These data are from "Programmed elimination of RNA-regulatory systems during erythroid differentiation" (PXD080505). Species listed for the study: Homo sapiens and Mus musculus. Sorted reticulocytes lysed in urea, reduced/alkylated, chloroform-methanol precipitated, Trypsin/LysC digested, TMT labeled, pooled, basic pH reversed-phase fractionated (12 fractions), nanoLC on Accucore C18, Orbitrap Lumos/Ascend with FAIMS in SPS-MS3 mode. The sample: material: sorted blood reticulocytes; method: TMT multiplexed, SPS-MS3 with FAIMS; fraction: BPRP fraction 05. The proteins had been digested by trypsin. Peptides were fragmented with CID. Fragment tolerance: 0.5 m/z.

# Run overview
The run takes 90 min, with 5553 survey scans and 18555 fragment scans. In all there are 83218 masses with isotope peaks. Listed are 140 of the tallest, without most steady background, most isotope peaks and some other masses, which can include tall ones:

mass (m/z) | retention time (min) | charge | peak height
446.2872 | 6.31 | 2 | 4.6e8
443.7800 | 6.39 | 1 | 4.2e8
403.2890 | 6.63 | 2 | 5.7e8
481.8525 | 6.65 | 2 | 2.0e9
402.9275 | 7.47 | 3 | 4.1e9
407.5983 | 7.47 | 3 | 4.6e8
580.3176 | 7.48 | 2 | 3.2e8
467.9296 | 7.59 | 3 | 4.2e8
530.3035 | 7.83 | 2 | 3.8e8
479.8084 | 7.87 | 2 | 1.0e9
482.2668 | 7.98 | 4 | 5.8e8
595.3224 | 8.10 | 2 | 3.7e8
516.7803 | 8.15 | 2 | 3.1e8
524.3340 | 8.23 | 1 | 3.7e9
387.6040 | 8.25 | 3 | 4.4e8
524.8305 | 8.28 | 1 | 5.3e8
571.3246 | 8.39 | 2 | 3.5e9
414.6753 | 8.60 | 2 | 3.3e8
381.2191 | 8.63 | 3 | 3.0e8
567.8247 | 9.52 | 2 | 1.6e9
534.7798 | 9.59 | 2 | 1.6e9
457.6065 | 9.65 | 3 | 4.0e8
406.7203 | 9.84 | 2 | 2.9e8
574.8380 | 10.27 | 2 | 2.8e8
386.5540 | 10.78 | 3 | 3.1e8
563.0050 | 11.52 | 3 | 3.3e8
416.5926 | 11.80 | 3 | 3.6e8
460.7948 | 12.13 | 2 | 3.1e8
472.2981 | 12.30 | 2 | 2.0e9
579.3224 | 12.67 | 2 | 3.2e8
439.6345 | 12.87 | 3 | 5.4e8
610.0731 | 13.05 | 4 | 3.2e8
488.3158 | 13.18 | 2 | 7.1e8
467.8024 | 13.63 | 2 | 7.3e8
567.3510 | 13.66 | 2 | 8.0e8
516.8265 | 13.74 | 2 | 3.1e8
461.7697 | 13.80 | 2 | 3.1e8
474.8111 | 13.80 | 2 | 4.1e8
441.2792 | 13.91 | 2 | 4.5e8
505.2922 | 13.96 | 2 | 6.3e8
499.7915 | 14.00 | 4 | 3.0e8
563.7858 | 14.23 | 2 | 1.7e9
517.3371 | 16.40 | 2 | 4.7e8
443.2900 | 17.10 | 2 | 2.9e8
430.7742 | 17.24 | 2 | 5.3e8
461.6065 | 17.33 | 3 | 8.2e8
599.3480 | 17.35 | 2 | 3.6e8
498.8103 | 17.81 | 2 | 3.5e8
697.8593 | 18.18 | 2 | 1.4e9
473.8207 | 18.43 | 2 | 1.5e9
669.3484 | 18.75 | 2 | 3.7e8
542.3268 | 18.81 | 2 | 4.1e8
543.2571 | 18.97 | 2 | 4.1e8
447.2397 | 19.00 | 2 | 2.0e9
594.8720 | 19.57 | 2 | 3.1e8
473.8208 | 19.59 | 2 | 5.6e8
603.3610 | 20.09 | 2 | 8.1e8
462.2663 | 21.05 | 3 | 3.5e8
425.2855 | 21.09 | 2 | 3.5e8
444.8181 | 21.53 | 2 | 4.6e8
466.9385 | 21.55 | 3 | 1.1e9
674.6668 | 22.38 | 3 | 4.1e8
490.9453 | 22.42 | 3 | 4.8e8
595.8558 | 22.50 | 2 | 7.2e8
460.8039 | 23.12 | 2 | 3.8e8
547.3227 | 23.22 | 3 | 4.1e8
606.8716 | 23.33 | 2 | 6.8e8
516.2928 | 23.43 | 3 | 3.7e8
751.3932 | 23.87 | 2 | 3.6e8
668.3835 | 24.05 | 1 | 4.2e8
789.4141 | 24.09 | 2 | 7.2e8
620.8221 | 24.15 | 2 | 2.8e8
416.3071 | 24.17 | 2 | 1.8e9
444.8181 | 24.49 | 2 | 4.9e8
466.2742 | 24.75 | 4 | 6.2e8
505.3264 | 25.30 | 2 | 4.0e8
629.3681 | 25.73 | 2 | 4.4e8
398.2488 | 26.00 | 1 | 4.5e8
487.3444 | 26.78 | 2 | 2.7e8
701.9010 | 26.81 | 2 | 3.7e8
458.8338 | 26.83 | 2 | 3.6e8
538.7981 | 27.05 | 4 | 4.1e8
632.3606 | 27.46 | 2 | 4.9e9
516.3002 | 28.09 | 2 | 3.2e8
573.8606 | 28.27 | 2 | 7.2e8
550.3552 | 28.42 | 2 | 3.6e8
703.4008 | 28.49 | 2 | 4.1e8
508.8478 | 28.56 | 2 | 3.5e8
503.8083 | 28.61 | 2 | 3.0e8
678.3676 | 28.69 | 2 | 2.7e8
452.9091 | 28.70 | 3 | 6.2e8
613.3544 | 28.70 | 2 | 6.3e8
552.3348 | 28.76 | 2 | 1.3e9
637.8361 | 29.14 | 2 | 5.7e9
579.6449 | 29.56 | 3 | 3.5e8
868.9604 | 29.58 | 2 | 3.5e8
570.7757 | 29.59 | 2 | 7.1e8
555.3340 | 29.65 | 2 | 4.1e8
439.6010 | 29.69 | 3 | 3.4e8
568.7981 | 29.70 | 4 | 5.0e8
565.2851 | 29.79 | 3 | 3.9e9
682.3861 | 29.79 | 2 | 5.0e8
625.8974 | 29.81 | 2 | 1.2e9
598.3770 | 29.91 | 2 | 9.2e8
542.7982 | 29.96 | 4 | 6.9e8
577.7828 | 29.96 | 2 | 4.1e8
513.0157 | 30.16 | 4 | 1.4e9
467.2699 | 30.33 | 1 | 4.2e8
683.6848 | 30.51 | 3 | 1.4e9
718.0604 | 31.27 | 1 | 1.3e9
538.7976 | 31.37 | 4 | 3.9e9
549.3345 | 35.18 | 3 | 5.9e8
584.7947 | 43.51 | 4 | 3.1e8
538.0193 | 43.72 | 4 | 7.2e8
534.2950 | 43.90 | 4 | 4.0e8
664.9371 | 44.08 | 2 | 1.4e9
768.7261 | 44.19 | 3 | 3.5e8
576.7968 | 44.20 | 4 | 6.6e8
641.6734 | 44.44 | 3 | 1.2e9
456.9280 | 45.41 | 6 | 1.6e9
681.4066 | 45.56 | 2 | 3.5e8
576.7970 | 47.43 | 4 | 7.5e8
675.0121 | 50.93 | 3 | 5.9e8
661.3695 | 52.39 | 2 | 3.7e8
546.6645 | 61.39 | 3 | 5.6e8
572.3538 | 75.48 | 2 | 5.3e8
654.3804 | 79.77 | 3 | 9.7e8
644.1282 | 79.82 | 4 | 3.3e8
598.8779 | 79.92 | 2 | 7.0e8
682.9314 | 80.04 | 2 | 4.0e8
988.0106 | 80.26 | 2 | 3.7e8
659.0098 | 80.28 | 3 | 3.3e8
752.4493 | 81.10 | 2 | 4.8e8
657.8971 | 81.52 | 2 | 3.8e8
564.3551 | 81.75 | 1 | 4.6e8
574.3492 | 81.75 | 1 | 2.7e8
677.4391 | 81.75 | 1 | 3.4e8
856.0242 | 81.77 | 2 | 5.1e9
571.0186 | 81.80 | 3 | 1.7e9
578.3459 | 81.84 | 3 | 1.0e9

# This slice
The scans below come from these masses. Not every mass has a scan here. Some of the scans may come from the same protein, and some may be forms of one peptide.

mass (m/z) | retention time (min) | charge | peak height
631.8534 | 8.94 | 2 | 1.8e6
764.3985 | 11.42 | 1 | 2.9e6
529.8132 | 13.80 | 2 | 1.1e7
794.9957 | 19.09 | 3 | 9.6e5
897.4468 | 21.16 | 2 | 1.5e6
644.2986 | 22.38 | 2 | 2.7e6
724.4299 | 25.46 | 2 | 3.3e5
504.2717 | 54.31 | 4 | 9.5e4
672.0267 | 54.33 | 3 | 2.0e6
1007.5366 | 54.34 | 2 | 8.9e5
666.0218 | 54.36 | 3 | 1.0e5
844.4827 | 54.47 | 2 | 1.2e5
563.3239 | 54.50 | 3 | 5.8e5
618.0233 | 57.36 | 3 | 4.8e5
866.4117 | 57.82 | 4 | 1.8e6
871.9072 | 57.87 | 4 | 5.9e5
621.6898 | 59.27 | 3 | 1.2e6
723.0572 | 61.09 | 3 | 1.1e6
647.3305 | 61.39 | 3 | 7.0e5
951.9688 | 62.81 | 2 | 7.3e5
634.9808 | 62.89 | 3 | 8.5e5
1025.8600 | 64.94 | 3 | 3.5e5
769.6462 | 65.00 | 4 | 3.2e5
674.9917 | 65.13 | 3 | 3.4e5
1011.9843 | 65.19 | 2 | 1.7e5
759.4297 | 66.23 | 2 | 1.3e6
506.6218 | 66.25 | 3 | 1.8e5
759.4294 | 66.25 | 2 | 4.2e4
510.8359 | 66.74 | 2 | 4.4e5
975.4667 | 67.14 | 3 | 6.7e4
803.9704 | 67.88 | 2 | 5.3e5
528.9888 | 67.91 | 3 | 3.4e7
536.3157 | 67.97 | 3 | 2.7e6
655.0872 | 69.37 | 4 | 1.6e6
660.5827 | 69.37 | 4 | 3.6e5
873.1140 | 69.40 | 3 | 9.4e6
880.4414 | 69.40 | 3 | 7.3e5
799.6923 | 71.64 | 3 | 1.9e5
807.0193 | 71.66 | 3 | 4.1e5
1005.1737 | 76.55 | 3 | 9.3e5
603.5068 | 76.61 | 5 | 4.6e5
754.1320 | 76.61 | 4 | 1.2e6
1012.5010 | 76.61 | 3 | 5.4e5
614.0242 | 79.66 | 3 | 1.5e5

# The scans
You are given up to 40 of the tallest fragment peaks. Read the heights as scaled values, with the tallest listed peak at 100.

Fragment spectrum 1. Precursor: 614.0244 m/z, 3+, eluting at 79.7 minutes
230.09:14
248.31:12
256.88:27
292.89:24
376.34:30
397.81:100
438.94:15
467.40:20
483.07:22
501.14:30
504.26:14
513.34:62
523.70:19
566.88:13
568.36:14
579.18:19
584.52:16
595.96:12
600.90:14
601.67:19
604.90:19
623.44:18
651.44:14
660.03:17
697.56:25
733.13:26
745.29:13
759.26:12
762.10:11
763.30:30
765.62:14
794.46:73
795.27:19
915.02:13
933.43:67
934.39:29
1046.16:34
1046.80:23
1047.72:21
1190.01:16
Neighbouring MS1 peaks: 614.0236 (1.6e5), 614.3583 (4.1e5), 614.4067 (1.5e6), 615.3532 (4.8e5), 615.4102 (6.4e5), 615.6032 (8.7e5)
Plausible peptides:
  (+229.16)-C(+57.02)MELIGLPLAHK(+229.16) (99%)
From: Rabenosyn-5 (Rbsn, Q80Y56)
Peak assignments: 292.89: y3++, 376.34: y1+, 397.81: y9+++ or y5++, 438.94: b5++, 467.40: b6++, 483.07: y7++, 513.34: y2+, 523.70: b7++, 584.52: y3+, 595.96: y9++, 651.44: y10-H2O++, 697.56: y4+, 733.13: b11++, 745.29: b4-H2O+, 763.30: b4+, 794.46: y5+, 795.27: y5+ iso1, 933.43: b6+, 934.39: b6+ iso1

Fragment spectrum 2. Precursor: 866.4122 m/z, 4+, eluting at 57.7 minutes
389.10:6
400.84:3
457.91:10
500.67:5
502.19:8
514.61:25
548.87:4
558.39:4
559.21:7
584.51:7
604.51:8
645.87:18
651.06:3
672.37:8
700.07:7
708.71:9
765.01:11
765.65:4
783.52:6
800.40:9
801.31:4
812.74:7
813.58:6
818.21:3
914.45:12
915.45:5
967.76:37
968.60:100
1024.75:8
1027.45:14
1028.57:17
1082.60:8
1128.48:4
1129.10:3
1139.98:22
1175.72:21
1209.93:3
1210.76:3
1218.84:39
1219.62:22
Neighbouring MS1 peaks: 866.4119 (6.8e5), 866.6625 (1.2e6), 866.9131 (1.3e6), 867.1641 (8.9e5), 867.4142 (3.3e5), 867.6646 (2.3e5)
Plausible peptides:
  (+229.16)-EEALQNISADDLPDSASQAAHPQDSAFSYR (90%)
From: GTPase-activating protein and VPS9 domain-containing protein 1 (Gapvd1, Q6PAR5)
Peak assignments: 457.91: b6++, 559.21: b3+, 604.51: y10++, 645.87: y18+++, 672.37: b4+, 765.01: b12++, 800.40: b5+, 801.31: b5+ iso1, 818.21: y15++, 914.45: b6+, 915.45: b6+ iso1, 967.76: y18++, 1024.75: y19++, 1027.45: b7+, 1128.48: b20++, 1139.98: y21++, 1218.84: y23++

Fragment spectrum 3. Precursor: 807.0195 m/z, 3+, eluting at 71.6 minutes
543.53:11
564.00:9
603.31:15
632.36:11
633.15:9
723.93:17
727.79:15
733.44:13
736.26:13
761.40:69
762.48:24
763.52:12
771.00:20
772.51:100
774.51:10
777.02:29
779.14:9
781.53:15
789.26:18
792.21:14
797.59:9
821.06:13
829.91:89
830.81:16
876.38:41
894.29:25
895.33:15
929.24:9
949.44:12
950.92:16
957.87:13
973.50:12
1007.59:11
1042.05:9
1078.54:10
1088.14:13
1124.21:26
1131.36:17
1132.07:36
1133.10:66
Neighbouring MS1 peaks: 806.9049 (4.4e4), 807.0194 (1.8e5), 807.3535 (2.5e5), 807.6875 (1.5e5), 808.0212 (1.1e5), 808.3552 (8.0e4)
Plausible peptides:
  (+229.16)-MQNWC(+57.02)PSWSDDEIIC(+57.02)AR + a sodium ion in place of a proton (+21.982 Da) (site open) (40%)
From: Eukaryotic translation initiation factor 2A (Eif2a, Q8BJW6), if the peptide is right
Peak assignments: 603.31: b3+, 632.36: y5+, 736.26: y12++, 761.40: y6+, 762.48: y6+ iso1, 772.51: b10++, 829.91: b11++, 876.38: y7+, 894.29: b12++, 949.44: b5+, 950.92: b13++, 1007.59: b14++, 1078.54: b15-H2O++

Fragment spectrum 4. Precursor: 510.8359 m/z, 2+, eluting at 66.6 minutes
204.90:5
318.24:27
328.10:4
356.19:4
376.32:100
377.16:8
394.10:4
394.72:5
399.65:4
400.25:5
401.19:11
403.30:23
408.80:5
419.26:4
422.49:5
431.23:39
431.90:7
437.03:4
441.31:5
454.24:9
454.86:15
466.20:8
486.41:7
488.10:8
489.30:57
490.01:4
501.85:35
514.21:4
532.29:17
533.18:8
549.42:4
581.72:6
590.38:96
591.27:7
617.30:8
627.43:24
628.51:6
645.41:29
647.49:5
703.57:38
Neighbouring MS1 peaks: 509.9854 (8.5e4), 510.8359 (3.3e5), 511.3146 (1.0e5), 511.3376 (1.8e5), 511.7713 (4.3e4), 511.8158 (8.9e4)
Plausible peptides:
  FGILTLK(+229.16) (99%)
From: Leukocyte surface antigen CD47 (Cd47, Q61735)
Peak assignments: 318.24: b3+, 376.32: y1+, 377.16: y1+ iso1, 403.30: a4+, 408.80: y5++, 431.23: b4+, 489.30: y2+, 501.85: p-H2O++, 514.21: b5-H2O+, 532.29: b5+, 590.38: y3+, 591.27: y3+ iso1, 627.43: b6-H2O+, 628.51: b6-H2O+ iso1, 645.41: b6+, 703.57: y4+

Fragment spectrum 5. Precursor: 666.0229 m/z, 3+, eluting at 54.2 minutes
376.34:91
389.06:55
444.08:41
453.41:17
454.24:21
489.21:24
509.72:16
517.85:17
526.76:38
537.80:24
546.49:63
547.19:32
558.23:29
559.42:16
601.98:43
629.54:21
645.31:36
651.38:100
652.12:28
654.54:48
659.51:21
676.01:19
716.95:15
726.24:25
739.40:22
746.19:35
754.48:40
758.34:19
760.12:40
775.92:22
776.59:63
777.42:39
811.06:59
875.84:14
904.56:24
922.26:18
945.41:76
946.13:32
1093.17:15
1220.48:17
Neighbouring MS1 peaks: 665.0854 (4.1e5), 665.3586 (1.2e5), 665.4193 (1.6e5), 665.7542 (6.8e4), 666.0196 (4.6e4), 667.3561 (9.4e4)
Plausible peptides:
  (+229.16)-AGAESDGQFQFT(-18.01)GIK(+229.16) (90%)
From: ATP synthase F(0) complex subunit k, mitochondrial (Atp5mk, Q78IK2)
Peak assignments: 376.34: y1+, 489.21: y2+, 526.76: y7++, 537.80: b9-H2O++, 546.49: y3+, 547.19: b9++, 558.23: b4+, 601.98: b10-H2O++, 629.54: y4+, 645.31: b5+, 716.95: b12-H2O++, 726.24: b12++, 754.48: b13++, 758.34: y5-H2O+, 760.12: b6+, 776.59: y5+, 777.42: y5+ iso1, 811.06: b14++, 904.56: y6+, 945.41: b8+, 1220.48: b10+

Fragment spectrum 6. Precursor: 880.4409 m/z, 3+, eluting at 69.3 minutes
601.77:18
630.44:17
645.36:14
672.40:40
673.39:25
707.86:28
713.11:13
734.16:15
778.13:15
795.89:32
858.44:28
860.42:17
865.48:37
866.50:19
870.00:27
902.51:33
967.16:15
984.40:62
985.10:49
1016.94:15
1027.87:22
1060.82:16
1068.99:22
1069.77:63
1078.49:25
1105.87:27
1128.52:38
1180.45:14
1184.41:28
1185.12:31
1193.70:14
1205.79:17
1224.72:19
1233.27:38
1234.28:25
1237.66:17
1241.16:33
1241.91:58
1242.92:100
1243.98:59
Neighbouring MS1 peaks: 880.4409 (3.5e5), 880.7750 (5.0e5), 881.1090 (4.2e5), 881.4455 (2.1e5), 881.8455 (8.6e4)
Plausible peptides:
  (+229.16)-GSEGLYMVNGPPHFTESTVLPR with a sodium ion in place of a proton (+21.982 Da) (unlocalised) (90%)
From: Eukaryotic translation initiation factor 2A (Eif2a, Q8BJW6)
Peak assignments: 672.40: y6+, 858.44: b14++, 902.51: y16++, 984.40: b16++ or y17++, 1027.87: b17++, 1068.99: y19++, 1078.49: b18++, 1128.52: b19++, 1180.45: b9+, 1233.27: b21++, 1237.66: b10+

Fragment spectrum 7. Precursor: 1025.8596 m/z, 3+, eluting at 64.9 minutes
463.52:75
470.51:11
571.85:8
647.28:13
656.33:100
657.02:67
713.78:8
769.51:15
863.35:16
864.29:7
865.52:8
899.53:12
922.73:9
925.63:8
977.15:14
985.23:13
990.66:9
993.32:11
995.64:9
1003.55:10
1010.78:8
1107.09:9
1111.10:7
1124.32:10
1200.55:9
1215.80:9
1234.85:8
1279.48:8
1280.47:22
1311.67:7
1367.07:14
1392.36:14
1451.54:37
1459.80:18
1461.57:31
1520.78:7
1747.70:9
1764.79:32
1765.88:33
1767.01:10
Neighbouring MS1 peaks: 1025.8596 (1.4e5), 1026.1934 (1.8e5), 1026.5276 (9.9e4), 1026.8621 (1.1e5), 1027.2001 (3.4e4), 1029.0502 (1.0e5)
Plausible peptides:
  (+229.16)-NSSESESSIELQEDGLTDLSVRPVVR (90%)
From: Eukaryotic translation initiation factor 2-alpha kinase 1 (Eif2ak1, Q9Z2R9)
Peak assignments: 463.52: y8++, 647.28: b4+, 656.33: y12++, 713.78: y13++, 769.51: y14-H2O++, 863.35: b6+, 864.29: b6+ iso1, 925.63: y8+, 1107.09: y20++, 1279.48: b10+ or y23++, 1311.67: y12+, 1367.07: y25++, 1451.54: b25++, 1520.78: b12+, 1747.70: b14-NH3+, 1764.79: b14+, 1765.88: b14+ iso1

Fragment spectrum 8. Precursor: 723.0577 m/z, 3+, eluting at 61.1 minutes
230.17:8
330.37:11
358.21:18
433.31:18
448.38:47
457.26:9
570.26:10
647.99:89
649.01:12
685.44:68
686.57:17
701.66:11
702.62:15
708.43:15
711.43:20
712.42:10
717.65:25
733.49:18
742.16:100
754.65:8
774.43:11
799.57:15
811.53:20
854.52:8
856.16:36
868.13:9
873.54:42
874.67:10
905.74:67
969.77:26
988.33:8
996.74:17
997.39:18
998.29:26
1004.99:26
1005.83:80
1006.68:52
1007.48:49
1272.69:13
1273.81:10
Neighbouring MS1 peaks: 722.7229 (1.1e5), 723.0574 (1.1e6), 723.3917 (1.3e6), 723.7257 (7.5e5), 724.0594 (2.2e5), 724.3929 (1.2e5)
Plausible peptides:
  (+229.16)-QVIDC(+57.02)QLADVNNLGK(+229.16) and a sodium ion in place of a proton (+21.982 Da), position not fixed by the fragments (90%)
From: Cytosol aminopeptidase (Lap3, Q9CPY7)
Peak assignments: 330.37: a1+, 358.21: b1+, 433.31: y2+, 457.26: b2+, 570.26: b3+ or b8-H2O++, 647.99: b9++, 685.44: b4+, 686.57: b4+ iso1, 742.16: y11++, 754.65: b11++, 774.43: y5+, 799.57: y12++, 811.53: b12++, 856.16: y13++, 868.13: b13++, 873.54: y6+, 874.67: y6+ iso1, 905.74: y14++

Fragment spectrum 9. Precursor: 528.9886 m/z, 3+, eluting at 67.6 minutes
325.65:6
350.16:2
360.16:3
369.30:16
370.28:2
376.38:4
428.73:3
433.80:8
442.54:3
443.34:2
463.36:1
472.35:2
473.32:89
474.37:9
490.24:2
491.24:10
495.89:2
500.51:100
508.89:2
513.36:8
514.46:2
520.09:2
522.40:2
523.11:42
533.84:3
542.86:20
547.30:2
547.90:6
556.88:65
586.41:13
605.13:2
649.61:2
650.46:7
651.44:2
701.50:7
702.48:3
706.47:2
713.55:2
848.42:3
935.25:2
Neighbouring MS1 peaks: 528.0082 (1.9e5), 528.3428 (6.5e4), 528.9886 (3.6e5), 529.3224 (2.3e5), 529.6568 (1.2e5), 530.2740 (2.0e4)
Plausible peptides:
  (+229.16)-GLLHSFDLPK(+229.16) (99%)
From: Eukaryotic translation initiation factor 2A (Eif2a, Q8BJW6)
Peak assignments: 369.30: b5++, 376.38: y1+, 433.80: b6-H2O++ or y9+++, 473.32: y2+, 474.37: y2+ iso1, 491.24: b7-H2O++, 500.51: b7++, 513.36: b3+, 514.46: b3+ iso1, 523.11: p-H2O+++, 547.90: b8-H2O++, 556.88: b8++, 586.41: y3+, 650.46: b4+, 651.44: b4+ iso1, 701.50: y4+, 702.48: y4+ iso1, 848.42: y5+

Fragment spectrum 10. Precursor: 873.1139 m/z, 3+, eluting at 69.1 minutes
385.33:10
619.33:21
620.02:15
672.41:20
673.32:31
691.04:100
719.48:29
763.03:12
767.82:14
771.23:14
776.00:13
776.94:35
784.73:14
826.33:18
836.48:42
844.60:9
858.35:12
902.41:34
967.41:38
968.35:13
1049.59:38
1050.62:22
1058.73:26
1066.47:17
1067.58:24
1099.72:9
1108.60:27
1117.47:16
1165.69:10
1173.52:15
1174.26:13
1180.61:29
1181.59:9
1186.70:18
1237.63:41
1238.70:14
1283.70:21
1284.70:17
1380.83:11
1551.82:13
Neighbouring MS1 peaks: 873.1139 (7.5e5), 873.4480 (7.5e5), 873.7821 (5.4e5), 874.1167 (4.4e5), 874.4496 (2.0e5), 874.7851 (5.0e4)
Against scan 6, this peptide measures about 21.98 Da lighter. The peaks in common include scan 6's b9+, b10+, b14++ and y6+. Moved by the same mass, divided by the ion's charge: scan 6's b18++ to 1067.58, b19++ to 1117.47.
Plausible peptides:
  (+229.16)-GSEGLYMVNGPPHFTESTVLPR (99%)
From: Eukaryotic translation initiation factor 2A (Eif2a, Q8BJW6)
Peak assignments: 385.33: y3+, 619.33: b10++, 672.41: y6+, 673.32: b5+, 691.04: y12++, 719.48: y13++, 776.00: b13-H2O++, 784.73: b13++, 826.33: y15++, 836.48: b6+, 858.35: b14++, 902.41: y8+, 967.41: b7+, 968.35: b7+ iso1, 1049.59: y9+, 1050.62: y9+ iso1, 1066.47: b8+, 1067.58: b18++, 1117.47: b19++, 1173.52: b20++, 1180.61: b9+, 1181.59: b9+ iso1, 1186.70: y10+, 1237.63: b10+, 1238.70: b10+ iso1, 1283.70: y11+, 1284.70: y11+ iso1, 1380.83: y12+, 1551.82: y14+

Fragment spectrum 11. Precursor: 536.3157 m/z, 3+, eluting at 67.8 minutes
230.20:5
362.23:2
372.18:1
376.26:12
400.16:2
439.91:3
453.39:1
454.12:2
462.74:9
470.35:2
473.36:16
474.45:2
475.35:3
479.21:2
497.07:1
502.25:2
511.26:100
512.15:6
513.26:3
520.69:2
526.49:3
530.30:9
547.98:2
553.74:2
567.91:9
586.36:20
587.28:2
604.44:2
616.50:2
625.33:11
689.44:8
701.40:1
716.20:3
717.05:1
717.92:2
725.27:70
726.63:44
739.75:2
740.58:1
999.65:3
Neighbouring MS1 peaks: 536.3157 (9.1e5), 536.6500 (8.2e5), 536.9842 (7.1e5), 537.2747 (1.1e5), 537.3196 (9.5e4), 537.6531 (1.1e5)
Compared with scan 9, this peptide measures about 21.98 Da heavier. Shared peaks include scan 9's y1+, y2+ and y3+. Moved by the same mass, divided by the ion's charge: that scan's b7++ to 511.26, b8++ to 567.91.
Plausible peptides:
  (+229.16)-GLLHSFDLPK(+229.16) + a sodium ion in place of a proton (+21.982 Da) (site open) (90%)
From: Eukaryotic translation initiation factor 2A (Eif2a, Q8BJW6)
Peak assignments: 362.23: y4++, 376.26: y1+, 473.36: y2+, 474.45: y2+ iso1, 502.25: b7-H2O++, 511.26: b7++, 530.30: p-H2O+++, 567.91: b8++, 586.36: y3+, 587.28: y3+ iso1, 604.44: y8++

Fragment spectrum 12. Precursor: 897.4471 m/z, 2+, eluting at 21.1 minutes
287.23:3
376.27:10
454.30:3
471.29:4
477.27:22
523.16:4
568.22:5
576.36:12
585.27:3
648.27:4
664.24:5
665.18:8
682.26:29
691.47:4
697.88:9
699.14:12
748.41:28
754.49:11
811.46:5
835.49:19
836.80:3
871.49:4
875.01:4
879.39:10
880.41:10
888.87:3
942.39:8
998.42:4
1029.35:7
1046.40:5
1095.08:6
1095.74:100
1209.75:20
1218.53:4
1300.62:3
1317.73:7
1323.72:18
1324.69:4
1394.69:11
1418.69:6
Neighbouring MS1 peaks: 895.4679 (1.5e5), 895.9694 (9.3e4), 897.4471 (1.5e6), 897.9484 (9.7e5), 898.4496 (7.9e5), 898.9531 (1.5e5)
Plausible peptides:
  DGNLANNPYSGDVTK(+229.16) (99%)
From: Ubiquitin-associated protein 2 (Ubap2, Q91VX2)
Peak assignments: 287.23: b3+, 376.27: y1+, 454.30: b5-NH3+, 471.29: b5+, 477.27: y2+, 568.22: b6-NH3+, 576.36: y3+, 585.27: b6+, 682.26: b7-NH3+, 691.47: y4+, 697.88: y11++, 699.14: b7+, 748.41: y5+, 754.49: y12++, 811.46: y13++, 835.49: y6+, 942.39: b9-NH3+, 998.42: y7+, 1029.35: b10-NH3+, 1046.40: b10+, 1095.74: y8+, 1209.75: y9+, 1218.53: b12+, 1300.62: b13-NH3+, 1317.73: b13+, 1323.72: y10+, 1324.69: y10+ iso1, 1394.69: y11+, 1418.69: b14+

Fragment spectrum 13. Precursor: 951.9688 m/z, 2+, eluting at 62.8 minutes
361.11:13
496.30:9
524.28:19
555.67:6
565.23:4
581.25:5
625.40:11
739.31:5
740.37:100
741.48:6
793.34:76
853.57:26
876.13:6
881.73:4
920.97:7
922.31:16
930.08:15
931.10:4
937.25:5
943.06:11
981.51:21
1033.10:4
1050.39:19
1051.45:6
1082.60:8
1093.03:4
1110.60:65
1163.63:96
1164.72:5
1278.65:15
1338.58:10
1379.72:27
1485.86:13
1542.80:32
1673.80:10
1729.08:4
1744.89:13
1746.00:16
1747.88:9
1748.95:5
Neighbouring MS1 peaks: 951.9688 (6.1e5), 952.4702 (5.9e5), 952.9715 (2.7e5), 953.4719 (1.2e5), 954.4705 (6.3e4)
Plausible peptides:
  (+229.16)-MYTDIQEPMFTAAR (99%)
From: Ubiquilin-4 (Ubqln4, Q99NB8)
Peak assignments: 361.11: b1+, 496.30: a2+, 524.28: b2+, 565.23: y5+, 625.40: b3+, 740.37: b4+, 741.48: b4+ iso1, 793.34: y7+, 853.57: b5+, 922.31: y8+, 943.06: p-H2O++, 981.51: b6+, 1050.39: y9+, 1051.45: y9+ iso1, 1082.60: a7+, 1110.60: b7+, 1163.63: y10+, 1164.72: y10+ iso1, 1278.65: y11+, 1338.58: b9+, 1379.72: y12+, 1485.86: b10+, 1542.80: y13+

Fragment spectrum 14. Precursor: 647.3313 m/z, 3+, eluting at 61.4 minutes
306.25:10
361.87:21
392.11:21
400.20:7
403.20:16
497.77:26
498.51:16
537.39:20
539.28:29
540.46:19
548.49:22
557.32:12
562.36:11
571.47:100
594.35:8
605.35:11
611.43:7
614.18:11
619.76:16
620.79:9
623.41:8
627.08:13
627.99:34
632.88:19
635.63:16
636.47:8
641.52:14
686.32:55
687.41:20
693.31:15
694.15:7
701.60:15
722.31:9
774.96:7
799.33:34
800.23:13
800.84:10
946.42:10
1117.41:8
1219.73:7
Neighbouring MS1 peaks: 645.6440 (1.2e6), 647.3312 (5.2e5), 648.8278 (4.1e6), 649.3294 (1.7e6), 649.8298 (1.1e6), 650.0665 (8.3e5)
Plausible peptides:
  (+229.16)-VAHGQTGNFLFFGC(+57.02)R (99%)
From: NADPH-dependent diflavin oxidoreductase 1 (Ndor1, A2AI05)
Peak assignments: 361.87: b5++, 392.11: y3+, 497.77: b8++, 537.39: b3+, 539.28: y4+, 562.36: b9-H2O++, 571.47: b9++, 594.35: b4+, 627.99: b10++, 641.52: p-H2O+++, 686.32: y5+, 687.41: y5+ iso1, 701.60: b11++, 722.31: b5+, 774.96: b12++, 799.33: y6+, 800.23: y6+ iso1, 946.42: y7+, 1117.41: y9+

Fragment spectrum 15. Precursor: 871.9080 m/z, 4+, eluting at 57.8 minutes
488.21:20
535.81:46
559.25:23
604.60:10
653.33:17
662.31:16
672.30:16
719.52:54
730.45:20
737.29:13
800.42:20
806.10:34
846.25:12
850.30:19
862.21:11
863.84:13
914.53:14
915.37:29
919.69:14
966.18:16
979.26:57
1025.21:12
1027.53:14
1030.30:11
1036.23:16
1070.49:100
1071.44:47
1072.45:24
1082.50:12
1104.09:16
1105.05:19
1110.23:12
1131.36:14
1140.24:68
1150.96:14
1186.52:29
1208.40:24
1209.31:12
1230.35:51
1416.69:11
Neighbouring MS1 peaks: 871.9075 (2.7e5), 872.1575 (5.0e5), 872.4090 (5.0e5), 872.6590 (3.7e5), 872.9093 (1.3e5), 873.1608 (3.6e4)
Plausible peptides: unidentified

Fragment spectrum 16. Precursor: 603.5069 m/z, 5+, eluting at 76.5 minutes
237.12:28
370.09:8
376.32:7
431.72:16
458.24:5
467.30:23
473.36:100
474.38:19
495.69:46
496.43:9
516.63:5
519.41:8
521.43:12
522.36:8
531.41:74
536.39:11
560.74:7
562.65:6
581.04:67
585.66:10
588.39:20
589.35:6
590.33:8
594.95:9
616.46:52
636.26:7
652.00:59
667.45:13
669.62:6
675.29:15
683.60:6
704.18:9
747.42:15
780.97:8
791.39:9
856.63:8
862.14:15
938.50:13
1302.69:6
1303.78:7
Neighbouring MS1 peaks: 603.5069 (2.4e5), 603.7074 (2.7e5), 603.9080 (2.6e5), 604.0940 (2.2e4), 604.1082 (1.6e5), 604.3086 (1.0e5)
Plausible peptides:
  (+229.16)-DTDDDAAGAVAAPPAIDFPAEVSDPK(+229.16) (90%)
From: Eukaryotic translation initiation factor 2-alpha kinase 1 (Eif2ak1, Q9Z2R9)
Peak assignments: 237.12: y2++, 376.32: y1+, 431.72: b6++, 467.30: b7++, 473.36: y2+, 474.38: y2+ iso1, 495.69: b8++, 531.41: b9++, 536.39: y8++, 581.04: b10++, 588.39: y3+, 589.35: y3+ iso1, 616.46: b11++, 652.00: b12++, 667.45: y10++, 675.29: y4+, 791.39: b5+, 856.63: y14++, 1302.69: b12+

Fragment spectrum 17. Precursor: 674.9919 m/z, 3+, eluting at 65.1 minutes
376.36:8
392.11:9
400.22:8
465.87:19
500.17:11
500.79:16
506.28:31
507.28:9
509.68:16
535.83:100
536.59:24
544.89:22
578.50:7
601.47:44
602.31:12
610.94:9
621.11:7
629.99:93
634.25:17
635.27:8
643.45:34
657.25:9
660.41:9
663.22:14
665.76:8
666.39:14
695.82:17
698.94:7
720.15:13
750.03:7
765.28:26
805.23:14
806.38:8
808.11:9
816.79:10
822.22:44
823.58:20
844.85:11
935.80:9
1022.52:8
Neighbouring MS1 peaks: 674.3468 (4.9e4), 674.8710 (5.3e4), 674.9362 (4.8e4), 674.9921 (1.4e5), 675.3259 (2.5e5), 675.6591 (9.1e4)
Plausible peptides:
  (+229.16)-EMETPLSALGMQNGC(+57.02)R (90%)
From: BAG family molecular chaperone regulator 1 (Bag1, Q60739)
Peak assignments: 392.11: y3+, 506.28: y4+, 507.28: y4+ iso1, 535.83: b8-H2O++, 544.89: b8++, 601.47: b9++, 629.99: b10++, 634.25: y5+, 635.27: y5+ iso1, 643.45: y12-H2O++, 695.82: b11++, 720.15: b4+, 765.28: y6+, 805.23: y7-NH3+, 806.38: y7-NH3+ iso1, 816.79: b13++, 822.22: y7+, 844.85: b14++

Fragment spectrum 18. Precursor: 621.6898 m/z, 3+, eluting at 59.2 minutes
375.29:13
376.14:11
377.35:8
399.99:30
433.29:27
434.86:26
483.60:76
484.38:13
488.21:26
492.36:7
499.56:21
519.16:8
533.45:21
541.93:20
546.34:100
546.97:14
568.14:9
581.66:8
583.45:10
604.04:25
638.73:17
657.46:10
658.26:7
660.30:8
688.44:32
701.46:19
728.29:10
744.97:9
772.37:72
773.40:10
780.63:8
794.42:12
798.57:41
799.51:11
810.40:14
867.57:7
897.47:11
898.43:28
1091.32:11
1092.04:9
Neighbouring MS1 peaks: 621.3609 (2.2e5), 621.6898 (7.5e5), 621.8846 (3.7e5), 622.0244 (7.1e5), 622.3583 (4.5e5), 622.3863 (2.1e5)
Plausible peptides:
  (+229.16)-VAVSADPN(-17.03)VPNVIVTR (75%)
From: Rho GDP-dissociation inhibitor 1 (Arhgdia, Q99PT1), if the peptide is right
Peak assignments: 375.29: y3+, 399.99: b2+ or y7++, 483.60: b8++, 488.21: y4+, 533.45: b9++, 546.34: y10++, 581.66: b10++, 604.04: y11++, 638.73: b11++, 657.46: b5+, 688.44: b12++, 701.46: y6+, 744.97: b13++, 772.37: b6+, 773.40: b6+ iso1, 794.42: b14++, 798.57: y7+, 799.51: y7+ iso1, 897.47: y8+

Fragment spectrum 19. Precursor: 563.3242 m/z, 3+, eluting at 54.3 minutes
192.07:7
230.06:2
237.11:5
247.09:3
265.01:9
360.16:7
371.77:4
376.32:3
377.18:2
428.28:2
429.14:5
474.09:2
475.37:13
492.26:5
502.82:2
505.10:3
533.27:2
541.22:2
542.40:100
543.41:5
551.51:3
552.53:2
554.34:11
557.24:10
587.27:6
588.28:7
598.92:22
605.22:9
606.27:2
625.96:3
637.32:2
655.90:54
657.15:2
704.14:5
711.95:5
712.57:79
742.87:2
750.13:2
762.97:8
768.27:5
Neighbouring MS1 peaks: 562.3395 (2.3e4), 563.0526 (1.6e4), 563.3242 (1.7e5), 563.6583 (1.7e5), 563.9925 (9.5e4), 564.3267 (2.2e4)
Plausible peptides:
  YTINIPEDLK(+229.16)PR (99%)
From: Cytoplasmic aconitate hydratase (Aco1, P28271)
Peak assignments: 237.11: a2+, 247.09: b2-H2O+, 265.01: b2+, 360.16: b3-H2O+, 371.77: y4++, 475.37: y10+++, 492.26: b4+, 542.40: y7++, 557.24: p-H2O+++, 587.27: b5-H2O+, 588.28: b5-NH3+, 598.92: y8++, 605.22: b5+, 606.27: b5+ iso1, 655.90: y9++, 712.57: y10++, 762.97: y11++

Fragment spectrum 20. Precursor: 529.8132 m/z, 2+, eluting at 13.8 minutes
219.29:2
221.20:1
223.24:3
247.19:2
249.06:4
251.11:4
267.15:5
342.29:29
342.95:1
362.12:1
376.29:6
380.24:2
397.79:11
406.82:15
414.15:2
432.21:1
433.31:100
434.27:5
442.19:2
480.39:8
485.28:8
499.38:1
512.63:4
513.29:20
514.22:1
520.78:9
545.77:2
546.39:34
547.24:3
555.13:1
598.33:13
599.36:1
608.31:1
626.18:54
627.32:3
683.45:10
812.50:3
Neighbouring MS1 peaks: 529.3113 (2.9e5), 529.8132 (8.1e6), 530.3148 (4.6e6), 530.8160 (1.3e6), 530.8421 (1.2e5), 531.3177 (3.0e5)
Plausible peptides:
  VFEHIGK(+229.16) (99%)
From: Catalase (Cat, P24270)
Peak assignments: 219.29: a2+, 247.19: b2+, 342.29: y4++ or b6++, 397.79: y5-H2O++, 406.82: y5++, 433.31: y2+, 434.27: y2+ iso1, 480.39: y6++, 485.28: a4+, 513.29: b4+, 514.22: b4+ iso1, 520.78: p-H2O++, 546.39: y3+, 547.24: y3+ iso1, 598.33: a5+, 608.31: b5-H2O+, 626.18: b5+, 627.32: b5+ iso1, 683.45: y4+, 812.50: y5+

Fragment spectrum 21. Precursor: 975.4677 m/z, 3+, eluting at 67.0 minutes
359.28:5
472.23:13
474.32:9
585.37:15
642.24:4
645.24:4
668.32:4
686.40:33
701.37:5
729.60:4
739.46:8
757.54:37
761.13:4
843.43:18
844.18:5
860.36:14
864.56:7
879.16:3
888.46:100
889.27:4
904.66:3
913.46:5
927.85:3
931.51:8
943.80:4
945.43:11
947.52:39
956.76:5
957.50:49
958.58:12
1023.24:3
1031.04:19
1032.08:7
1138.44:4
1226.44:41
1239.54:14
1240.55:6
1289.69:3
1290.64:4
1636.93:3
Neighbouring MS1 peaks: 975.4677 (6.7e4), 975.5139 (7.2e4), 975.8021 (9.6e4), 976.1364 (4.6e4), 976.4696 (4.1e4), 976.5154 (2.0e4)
Plausible peptides:
  (+229.16)-GAVFEGC(+57.02)GMTPNANPSQIYNIDPSR (90%)
From: Serine--tRNA ligase, mitochondrial (Sars2, Q9JJL8)
Peak assignments: 359.28: y3+, 474.32: y4+, 701.37: y6+, 843.43: y15++, 864.56: y7+, 1031.04: b18++, 1138.44: b9+, 1226.44: b21++, 1239.54: b10+, 1240.55: b10+ iso1, 1289.69: y11+

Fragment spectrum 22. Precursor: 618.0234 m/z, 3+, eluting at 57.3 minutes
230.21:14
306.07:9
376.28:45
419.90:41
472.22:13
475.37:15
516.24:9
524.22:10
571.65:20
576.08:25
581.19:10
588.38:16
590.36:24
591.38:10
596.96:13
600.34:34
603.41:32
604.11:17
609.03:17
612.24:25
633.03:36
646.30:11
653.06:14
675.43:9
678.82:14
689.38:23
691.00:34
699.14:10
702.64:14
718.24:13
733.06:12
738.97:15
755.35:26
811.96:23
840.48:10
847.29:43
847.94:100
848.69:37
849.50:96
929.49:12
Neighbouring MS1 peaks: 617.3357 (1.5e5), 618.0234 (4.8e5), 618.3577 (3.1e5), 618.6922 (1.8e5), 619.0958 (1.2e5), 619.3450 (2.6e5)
Plausible peptides:
  (+229.16)-LEAQLTENNIVK(+229.16) and a sodium ion in place of a proton (+21.982 Da), position not fixed by the fragments (90%)
From: Prefoldin subunit 6 (Pfdn6, Q03958)
Peak assignments: 376.28: y1+, 472.22: b2+, 475.37: y2+, 576.08: b8++, 588.38: y3+, 612.24: p-H2O+++, 633.03: b9++, 689.38: b10++, 691.00: y10++, 702.64: y4+, 738.97: b11++, 755.35: y11++

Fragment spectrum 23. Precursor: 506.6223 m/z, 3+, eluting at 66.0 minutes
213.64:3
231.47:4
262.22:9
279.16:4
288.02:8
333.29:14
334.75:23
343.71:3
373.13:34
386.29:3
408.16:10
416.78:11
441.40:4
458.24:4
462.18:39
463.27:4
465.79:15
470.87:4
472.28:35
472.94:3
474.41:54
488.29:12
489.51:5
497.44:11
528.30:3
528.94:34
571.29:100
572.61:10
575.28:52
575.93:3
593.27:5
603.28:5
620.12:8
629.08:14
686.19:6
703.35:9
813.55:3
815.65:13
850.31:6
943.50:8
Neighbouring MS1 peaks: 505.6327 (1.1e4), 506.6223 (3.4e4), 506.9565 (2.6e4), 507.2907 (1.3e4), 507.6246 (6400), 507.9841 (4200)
Plausible peptides:
  (+229.16)-EVIPFQLEASR (99%)
From: Rabenosyn-5 (Rbsn, Q80Y56)
Peak assignments: 262.22: y2+, 279.16: y5-H2O++, 288.02: y5++, 333.29: y3+, 334.75: b4++, 408.16: b5++, 416.78: y7-H2O++, 458.24: b2+, 462.18: y4+, 472.28: b6++, 474.41: y8++, 528.94: b7++, 571.29: b3+, 575.28: y5+, 593.27: b8++, 629.08: b9++, 703.35: y6+, 850.31: y7+, 943.50: b6+

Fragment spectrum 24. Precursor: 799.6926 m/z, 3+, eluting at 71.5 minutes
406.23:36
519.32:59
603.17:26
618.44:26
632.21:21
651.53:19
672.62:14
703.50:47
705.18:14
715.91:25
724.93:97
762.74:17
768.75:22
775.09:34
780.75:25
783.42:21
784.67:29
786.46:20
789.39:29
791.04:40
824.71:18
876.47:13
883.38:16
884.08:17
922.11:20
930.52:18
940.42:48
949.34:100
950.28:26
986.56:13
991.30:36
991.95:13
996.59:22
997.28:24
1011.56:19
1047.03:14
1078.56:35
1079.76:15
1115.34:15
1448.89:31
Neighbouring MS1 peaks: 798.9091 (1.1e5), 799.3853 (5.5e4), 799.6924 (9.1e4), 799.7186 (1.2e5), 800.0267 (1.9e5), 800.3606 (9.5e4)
Plausible peptides:
  (+229.16)-MQNWC(+57.02)PSWSDDEIIC(+57.02)AR (99%)
From: Eukaryotic translation initiation factor 2A (Eif2a, Q8BJW6)
Peak assignments: 406.23: y3+, 519.32: y4+, 603.17: b3+, 632.21: y5+, 651.53: b8-H2O++, 703.50: b9++, 715.91: y12-H2O++, 724.93: y12++, 789.39: b4+, 876.47: y7+, 883.38: b12++, 949.34: b5+, 950.28: b5+ iso1, 991.30: y8+, 996.59: b14++, 1078.56: y9+, 1079.76: y9+ iso1, 1448.89: y12+

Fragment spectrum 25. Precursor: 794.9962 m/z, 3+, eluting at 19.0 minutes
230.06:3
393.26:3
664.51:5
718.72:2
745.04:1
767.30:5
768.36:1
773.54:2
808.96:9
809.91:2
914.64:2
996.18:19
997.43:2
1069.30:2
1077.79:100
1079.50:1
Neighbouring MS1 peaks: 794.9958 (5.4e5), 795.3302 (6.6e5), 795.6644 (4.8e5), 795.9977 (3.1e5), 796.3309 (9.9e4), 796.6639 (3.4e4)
Plausible peptides:
  (+229.16)-DGPMC(+57.02)M(+15.99)HDNQGGAPNYYPN (45%)
  (+229.16)-DGPM(+15.99)C(+57.02)MHDNQGGAPNYYPN (45%)
The fragments leave the site open.
From: Catalase (Cat, P24270)
Peak assignments (first sequence): 230.06: y2+, 393.26: y3+, 767.30: y6+, 768.36: y6+ iso1, 808.96: b13++, 914.64: b15++, 996.18: b16++, 1077.79: b17++

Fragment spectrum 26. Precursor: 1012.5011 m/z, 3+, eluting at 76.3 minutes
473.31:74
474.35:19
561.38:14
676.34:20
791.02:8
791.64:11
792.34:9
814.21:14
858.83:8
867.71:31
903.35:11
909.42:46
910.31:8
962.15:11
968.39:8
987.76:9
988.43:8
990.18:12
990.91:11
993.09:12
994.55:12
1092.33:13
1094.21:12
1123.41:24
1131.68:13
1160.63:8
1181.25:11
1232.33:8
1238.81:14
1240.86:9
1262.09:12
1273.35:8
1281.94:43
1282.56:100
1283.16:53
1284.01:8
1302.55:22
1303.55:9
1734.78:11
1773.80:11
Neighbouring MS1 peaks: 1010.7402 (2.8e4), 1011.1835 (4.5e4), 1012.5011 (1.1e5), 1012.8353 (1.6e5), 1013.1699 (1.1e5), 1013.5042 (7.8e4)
Plausible peptides:
  (+229.16)-DTDDDAAGAVAAPPAIDFPAEVSDPK(+229.16) with a sodium ion in place of a proton (+21.982 Da) (unlocalised) (40%)
From: Eukaryotic translation initiation factor 2-alpha kinase 1 (Eif2ak1, Q9Z2R9), if the peptide is right
Peak assignments: 473.31: y2+, 474.35: y2+ iso1, 561.38: b3+, 676.34: b4+, 867.71: y14++, 903.35: y15++, 988.43: y17++, 1123.41: y21++, 1131.68: b21++, 1160.63: b10+, 1240.86: y9+, 1273.35: b24-H2O++, 1282.56: b24++, 1302.55: b12+, 1303.55: b12+ iso1

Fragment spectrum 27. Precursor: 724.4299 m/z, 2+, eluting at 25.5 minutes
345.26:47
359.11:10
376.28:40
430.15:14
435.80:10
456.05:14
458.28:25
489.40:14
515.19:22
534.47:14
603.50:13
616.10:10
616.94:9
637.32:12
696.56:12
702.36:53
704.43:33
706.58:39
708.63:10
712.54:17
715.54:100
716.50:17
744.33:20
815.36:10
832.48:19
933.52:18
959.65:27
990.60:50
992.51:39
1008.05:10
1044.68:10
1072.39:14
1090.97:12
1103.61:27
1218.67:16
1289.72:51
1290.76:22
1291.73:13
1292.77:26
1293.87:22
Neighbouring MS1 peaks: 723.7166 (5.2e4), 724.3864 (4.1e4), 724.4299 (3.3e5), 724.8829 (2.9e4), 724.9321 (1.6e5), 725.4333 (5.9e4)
Plausible peptides:
  (+229.16)-DIGTQTNLK(+229.16) (99%)
From: Centrosome-associated protein ALMS1 (Alms1, Q8K4E0)
Peak assignments: 345.26: b1+, 376.28: y1+, 430.15: a2+, 458.28: b2+, 489.40: y2+, 515.19: b3+, 603.50: y3+, 704.43: y4+, 715.54: p-H2O++, 744.33: b5+, 832.48: y5+, 933.52: y6+, 990.60: y7+, 1103.61: y8+

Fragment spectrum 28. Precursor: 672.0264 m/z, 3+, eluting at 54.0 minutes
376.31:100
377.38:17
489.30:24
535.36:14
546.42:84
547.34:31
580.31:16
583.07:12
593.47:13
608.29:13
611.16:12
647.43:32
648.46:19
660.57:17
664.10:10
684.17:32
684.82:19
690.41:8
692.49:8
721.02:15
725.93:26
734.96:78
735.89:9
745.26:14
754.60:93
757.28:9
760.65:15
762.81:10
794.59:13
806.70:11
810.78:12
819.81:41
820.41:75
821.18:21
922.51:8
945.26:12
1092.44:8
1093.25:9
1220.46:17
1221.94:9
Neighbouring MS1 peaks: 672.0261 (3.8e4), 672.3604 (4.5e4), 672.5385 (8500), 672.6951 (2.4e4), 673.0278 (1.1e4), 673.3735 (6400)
Against scan 5, this peptide measures about 18.01 Da heavier. Shared peaks include that scan's b10+, y1+, y2+ and y3+. Moved by the same mass, divided by the ion's charge: scan 5's b12++ to 734.96, b14++ to 819.81, y4+ to 647.43, y5+ to 794.59, y6+ to 922.51.
Plausible peptides:
  (+229.16)-AGAESDGQFQFTGIK(+229.16) (99%)
From: ATP synthase F(0) complex subunit k, mitochondrial (Atp5mk, Q78IK2)
Peak assignments: 376.31: y1+, 377.38: y1+ iso1, 489.30: y2+, 535.36: y7++, 546.42: y3+, 547.34: y3+ iso1, 611.16: b10++, 647.43: y4+, 684.17: b11++, 725.93: b12-H2O++, 734.96: b12++, 754.60: b13-H2O++, 794.59: y5+, 819.81: b14++, 922.51: y6+, 1092.44: b9+, 1220.46: b10+

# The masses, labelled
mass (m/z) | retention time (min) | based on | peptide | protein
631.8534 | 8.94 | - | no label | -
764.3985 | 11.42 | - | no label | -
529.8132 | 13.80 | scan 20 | VFEHIGK(+229.16) | Cat
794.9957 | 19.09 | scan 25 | (+229.16)-DGPMC(+57.02)M(+15.99)HDNQGGAPNYYPN (site uncertain) | Cat
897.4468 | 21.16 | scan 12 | DGNLANNPYSGDVTK(+229.16) | Ubap2
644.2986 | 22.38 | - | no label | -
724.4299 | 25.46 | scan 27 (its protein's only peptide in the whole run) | (+229.16)-DIGTQTNLK(+229.16) | Alms1 (rests on one peptide)
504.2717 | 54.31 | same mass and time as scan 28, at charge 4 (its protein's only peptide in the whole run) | (+229.16)-AGAESDGQFQFTGIK(+229.16) | Atp5mk (rests on one peptide)
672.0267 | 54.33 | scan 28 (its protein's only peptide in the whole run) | (+229.16)-AGAESDGQFQFTGIK(+229.16) | Atp5mk (rests on one peptide)
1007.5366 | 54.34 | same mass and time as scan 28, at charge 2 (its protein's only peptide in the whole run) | (+229.16)-AGAESDGQFQFTGIK(+229.16) | Atp5mk (rests on one peptide)
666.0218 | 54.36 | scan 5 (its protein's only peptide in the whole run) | (+229.16)-AGAESDGQFQFT(-18.01)GIK(+229.16) | Atp5mk (rests on one peptide)
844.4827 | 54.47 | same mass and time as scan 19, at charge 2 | YTINIPEDLK(+229.16)PR | Aco1
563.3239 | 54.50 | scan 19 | YTINIPEDLK(+229.16)PR | Aco1
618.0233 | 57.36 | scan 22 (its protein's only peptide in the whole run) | (+229.16)-LEAQLTENNIVK(+229.16) with a sodium ion in place of a proton (+21.982 Da) (unlocalised) | Pfdn6 (rests on one peptide)
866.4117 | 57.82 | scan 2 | (+229.16)-EEALQNISADDLPDSASQAAHPQDSAFSYR | Gapvd1
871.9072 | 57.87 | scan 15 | no label | -
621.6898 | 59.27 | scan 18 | (+229.16)-VAVSADPN(-17.03)VPNVIVTR (uncertain) | Arhgdia, if the peptide is right
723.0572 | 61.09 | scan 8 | (+229.16)-QVIDC(+57.02)QLADVNNLGK(+229.16) + a sodium ion in place of a proton (+21.982 Da) (site open) | Lap3
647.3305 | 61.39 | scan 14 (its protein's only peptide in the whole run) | (+229.16)-VAHGQTGNFLFFGC(+57.02)R | Ndor1 (rests on one peptide)
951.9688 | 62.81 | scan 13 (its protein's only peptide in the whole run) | (+229.16)-MYTDIQEPMFTAAR | Ubqln4 (rests on one peptide)
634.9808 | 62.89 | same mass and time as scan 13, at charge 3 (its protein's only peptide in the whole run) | (+229.16)-MYTDIQEPMFTAAR | Ubqln4 (rests on one peptide)
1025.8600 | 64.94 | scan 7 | (+229.16)-NSSESESSIELQEDGLTDLSVRPVVR | Eif2ak1
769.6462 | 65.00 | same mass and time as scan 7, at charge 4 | (+229.16)-NSSESESSIELQEDGLTDLSVRPVVR | Eif2ak1
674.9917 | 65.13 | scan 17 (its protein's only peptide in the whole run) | (+229.16)-EMETPLSALGMQNGC(+57.02)R | Bag1 (rests on one peptide)
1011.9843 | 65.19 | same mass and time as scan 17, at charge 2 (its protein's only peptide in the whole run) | (+229.16)-EMETPLSALGMQNGC(+57.02)R | Bag1 (rests on one peptide)
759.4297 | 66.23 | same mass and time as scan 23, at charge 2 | (+229.16)-EVIPFQLEASR | Rbsn
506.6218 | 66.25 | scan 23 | (+229.16)-EVIPFQLEASR | Rbsn
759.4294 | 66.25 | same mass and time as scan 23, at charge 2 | (+229.16)-EVIPFQLEASR | Rbsn
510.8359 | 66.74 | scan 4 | FGILTLK(+229.16) | Cd47
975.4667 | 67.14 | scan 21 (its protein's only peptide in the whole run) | (+229.16)-GAVFEGC(+57.02)GMTPNANPSQIYNIDPSR | Sars2 (rests on one peptide)
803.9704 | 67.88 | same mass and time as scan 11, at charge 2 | (+229.16)-GLLHSFDLPK(+229.16) + a sodium ion in place of a proton (+21.982 Da) (site open) | Eif2a
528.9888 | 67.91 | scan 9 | (+229.16)-GLLHSFDLPK(+229.16) | Eif2a
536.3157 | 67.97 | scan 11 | (+229.16)-GLLHSFDLPK(+229.16) with a sodium ion in place of a proton (+21.982 Da) (unlocalised) | Eif2a
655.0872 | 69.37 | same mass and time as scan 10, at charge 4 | (+229.16)-GSEGLYMVNGPPHFTESTVLPR | Eif2a
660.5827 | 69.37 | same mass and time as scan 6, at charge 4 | (+229.16)-GSEGLYMVNGPPHFTESTVLPR, carrying a sodium ion in place of a proton (+21.982 Da) at an undetermined site | Eif2a
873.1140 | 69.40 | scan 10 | (+229.16)-GSEGLYMVNGPPHFTESTVLPR | Eif2a
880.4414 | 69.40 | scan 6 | (+229.16)-GSEGLYMVNGPPHFTESTVLPR plus a sodium ion in place of a proton (+21.982 Da), site not determined | Eif2a
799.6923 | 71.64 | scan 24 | (+229.16)-MQNWC(+57.02)PSWSDDEIIC(+57.02)AR | Eif2a
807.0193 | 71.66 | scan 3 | (+229.16)-MQNWC(+57.02)PSWSDDEIIC(+57.02)AR with a sodium ion in place of a proton (+21.982 Da); the site is not settled (only a guess) | Eif2a, if the peptide is right
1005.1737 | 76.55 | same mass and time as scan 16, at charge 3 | (+229.16)-DTDDDAAGAVAAPPAIDFPAEVSDPK(+229.16) | Eif2ak1
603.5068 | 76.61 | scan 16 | (+229.16)-DTDDDAAGAVAAPPAIDFPAEVSDPK(+229.16) | Eif2ak1
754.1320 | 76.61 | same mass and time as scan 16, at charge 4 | (+229.16)-DTDDDAAGAVAAPPAIDFPAEVSDPK(+229.16) | Eif2ak1
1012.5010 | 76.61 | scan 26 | (+229.16)-DTDDDAAGAVAAPPAIDFPAEVSDPK(+229.16) and a sodium ion in place of a proton (+21.982 Da), position not fixed by the fragments (only a guess) | Eif2ak1, if the peptide is right
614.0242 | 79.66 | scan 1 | (+229.16)-C(+57.02)MELIGLPLAHK(+229.16) | Rbsn

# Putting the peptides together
- Scans 1 and 23: 2 peptides of Rabenosyn-5 (Rbsn, Q80Y56). These scans cover residues 189-200 and 552-562 of its 783 residues.
- Scans 6, 9, 10, 11 and 24: 3 peptides of Eukaryotic translation initiation factor 2A (Eif2a, Q8BJW6). These scans cover residues 12-33, 68-77 and 128-144 of its 581 residues. Scan 3 may belong here too.
- Scans 7 and 16: 2 peptides of Eukaryotic translation initiation factor 2-alpha kinase 1 (Eif2ak1, Q9Z2R9). These scans cover residues 12-37 and 313-338 of its 619 residues. Scan 26 may belong here too.
- Scans 20 and 25: 2 peptides of Catalase (Cat, P24270). These scans cover residues 99-105 and 389-407 of its 527 residues.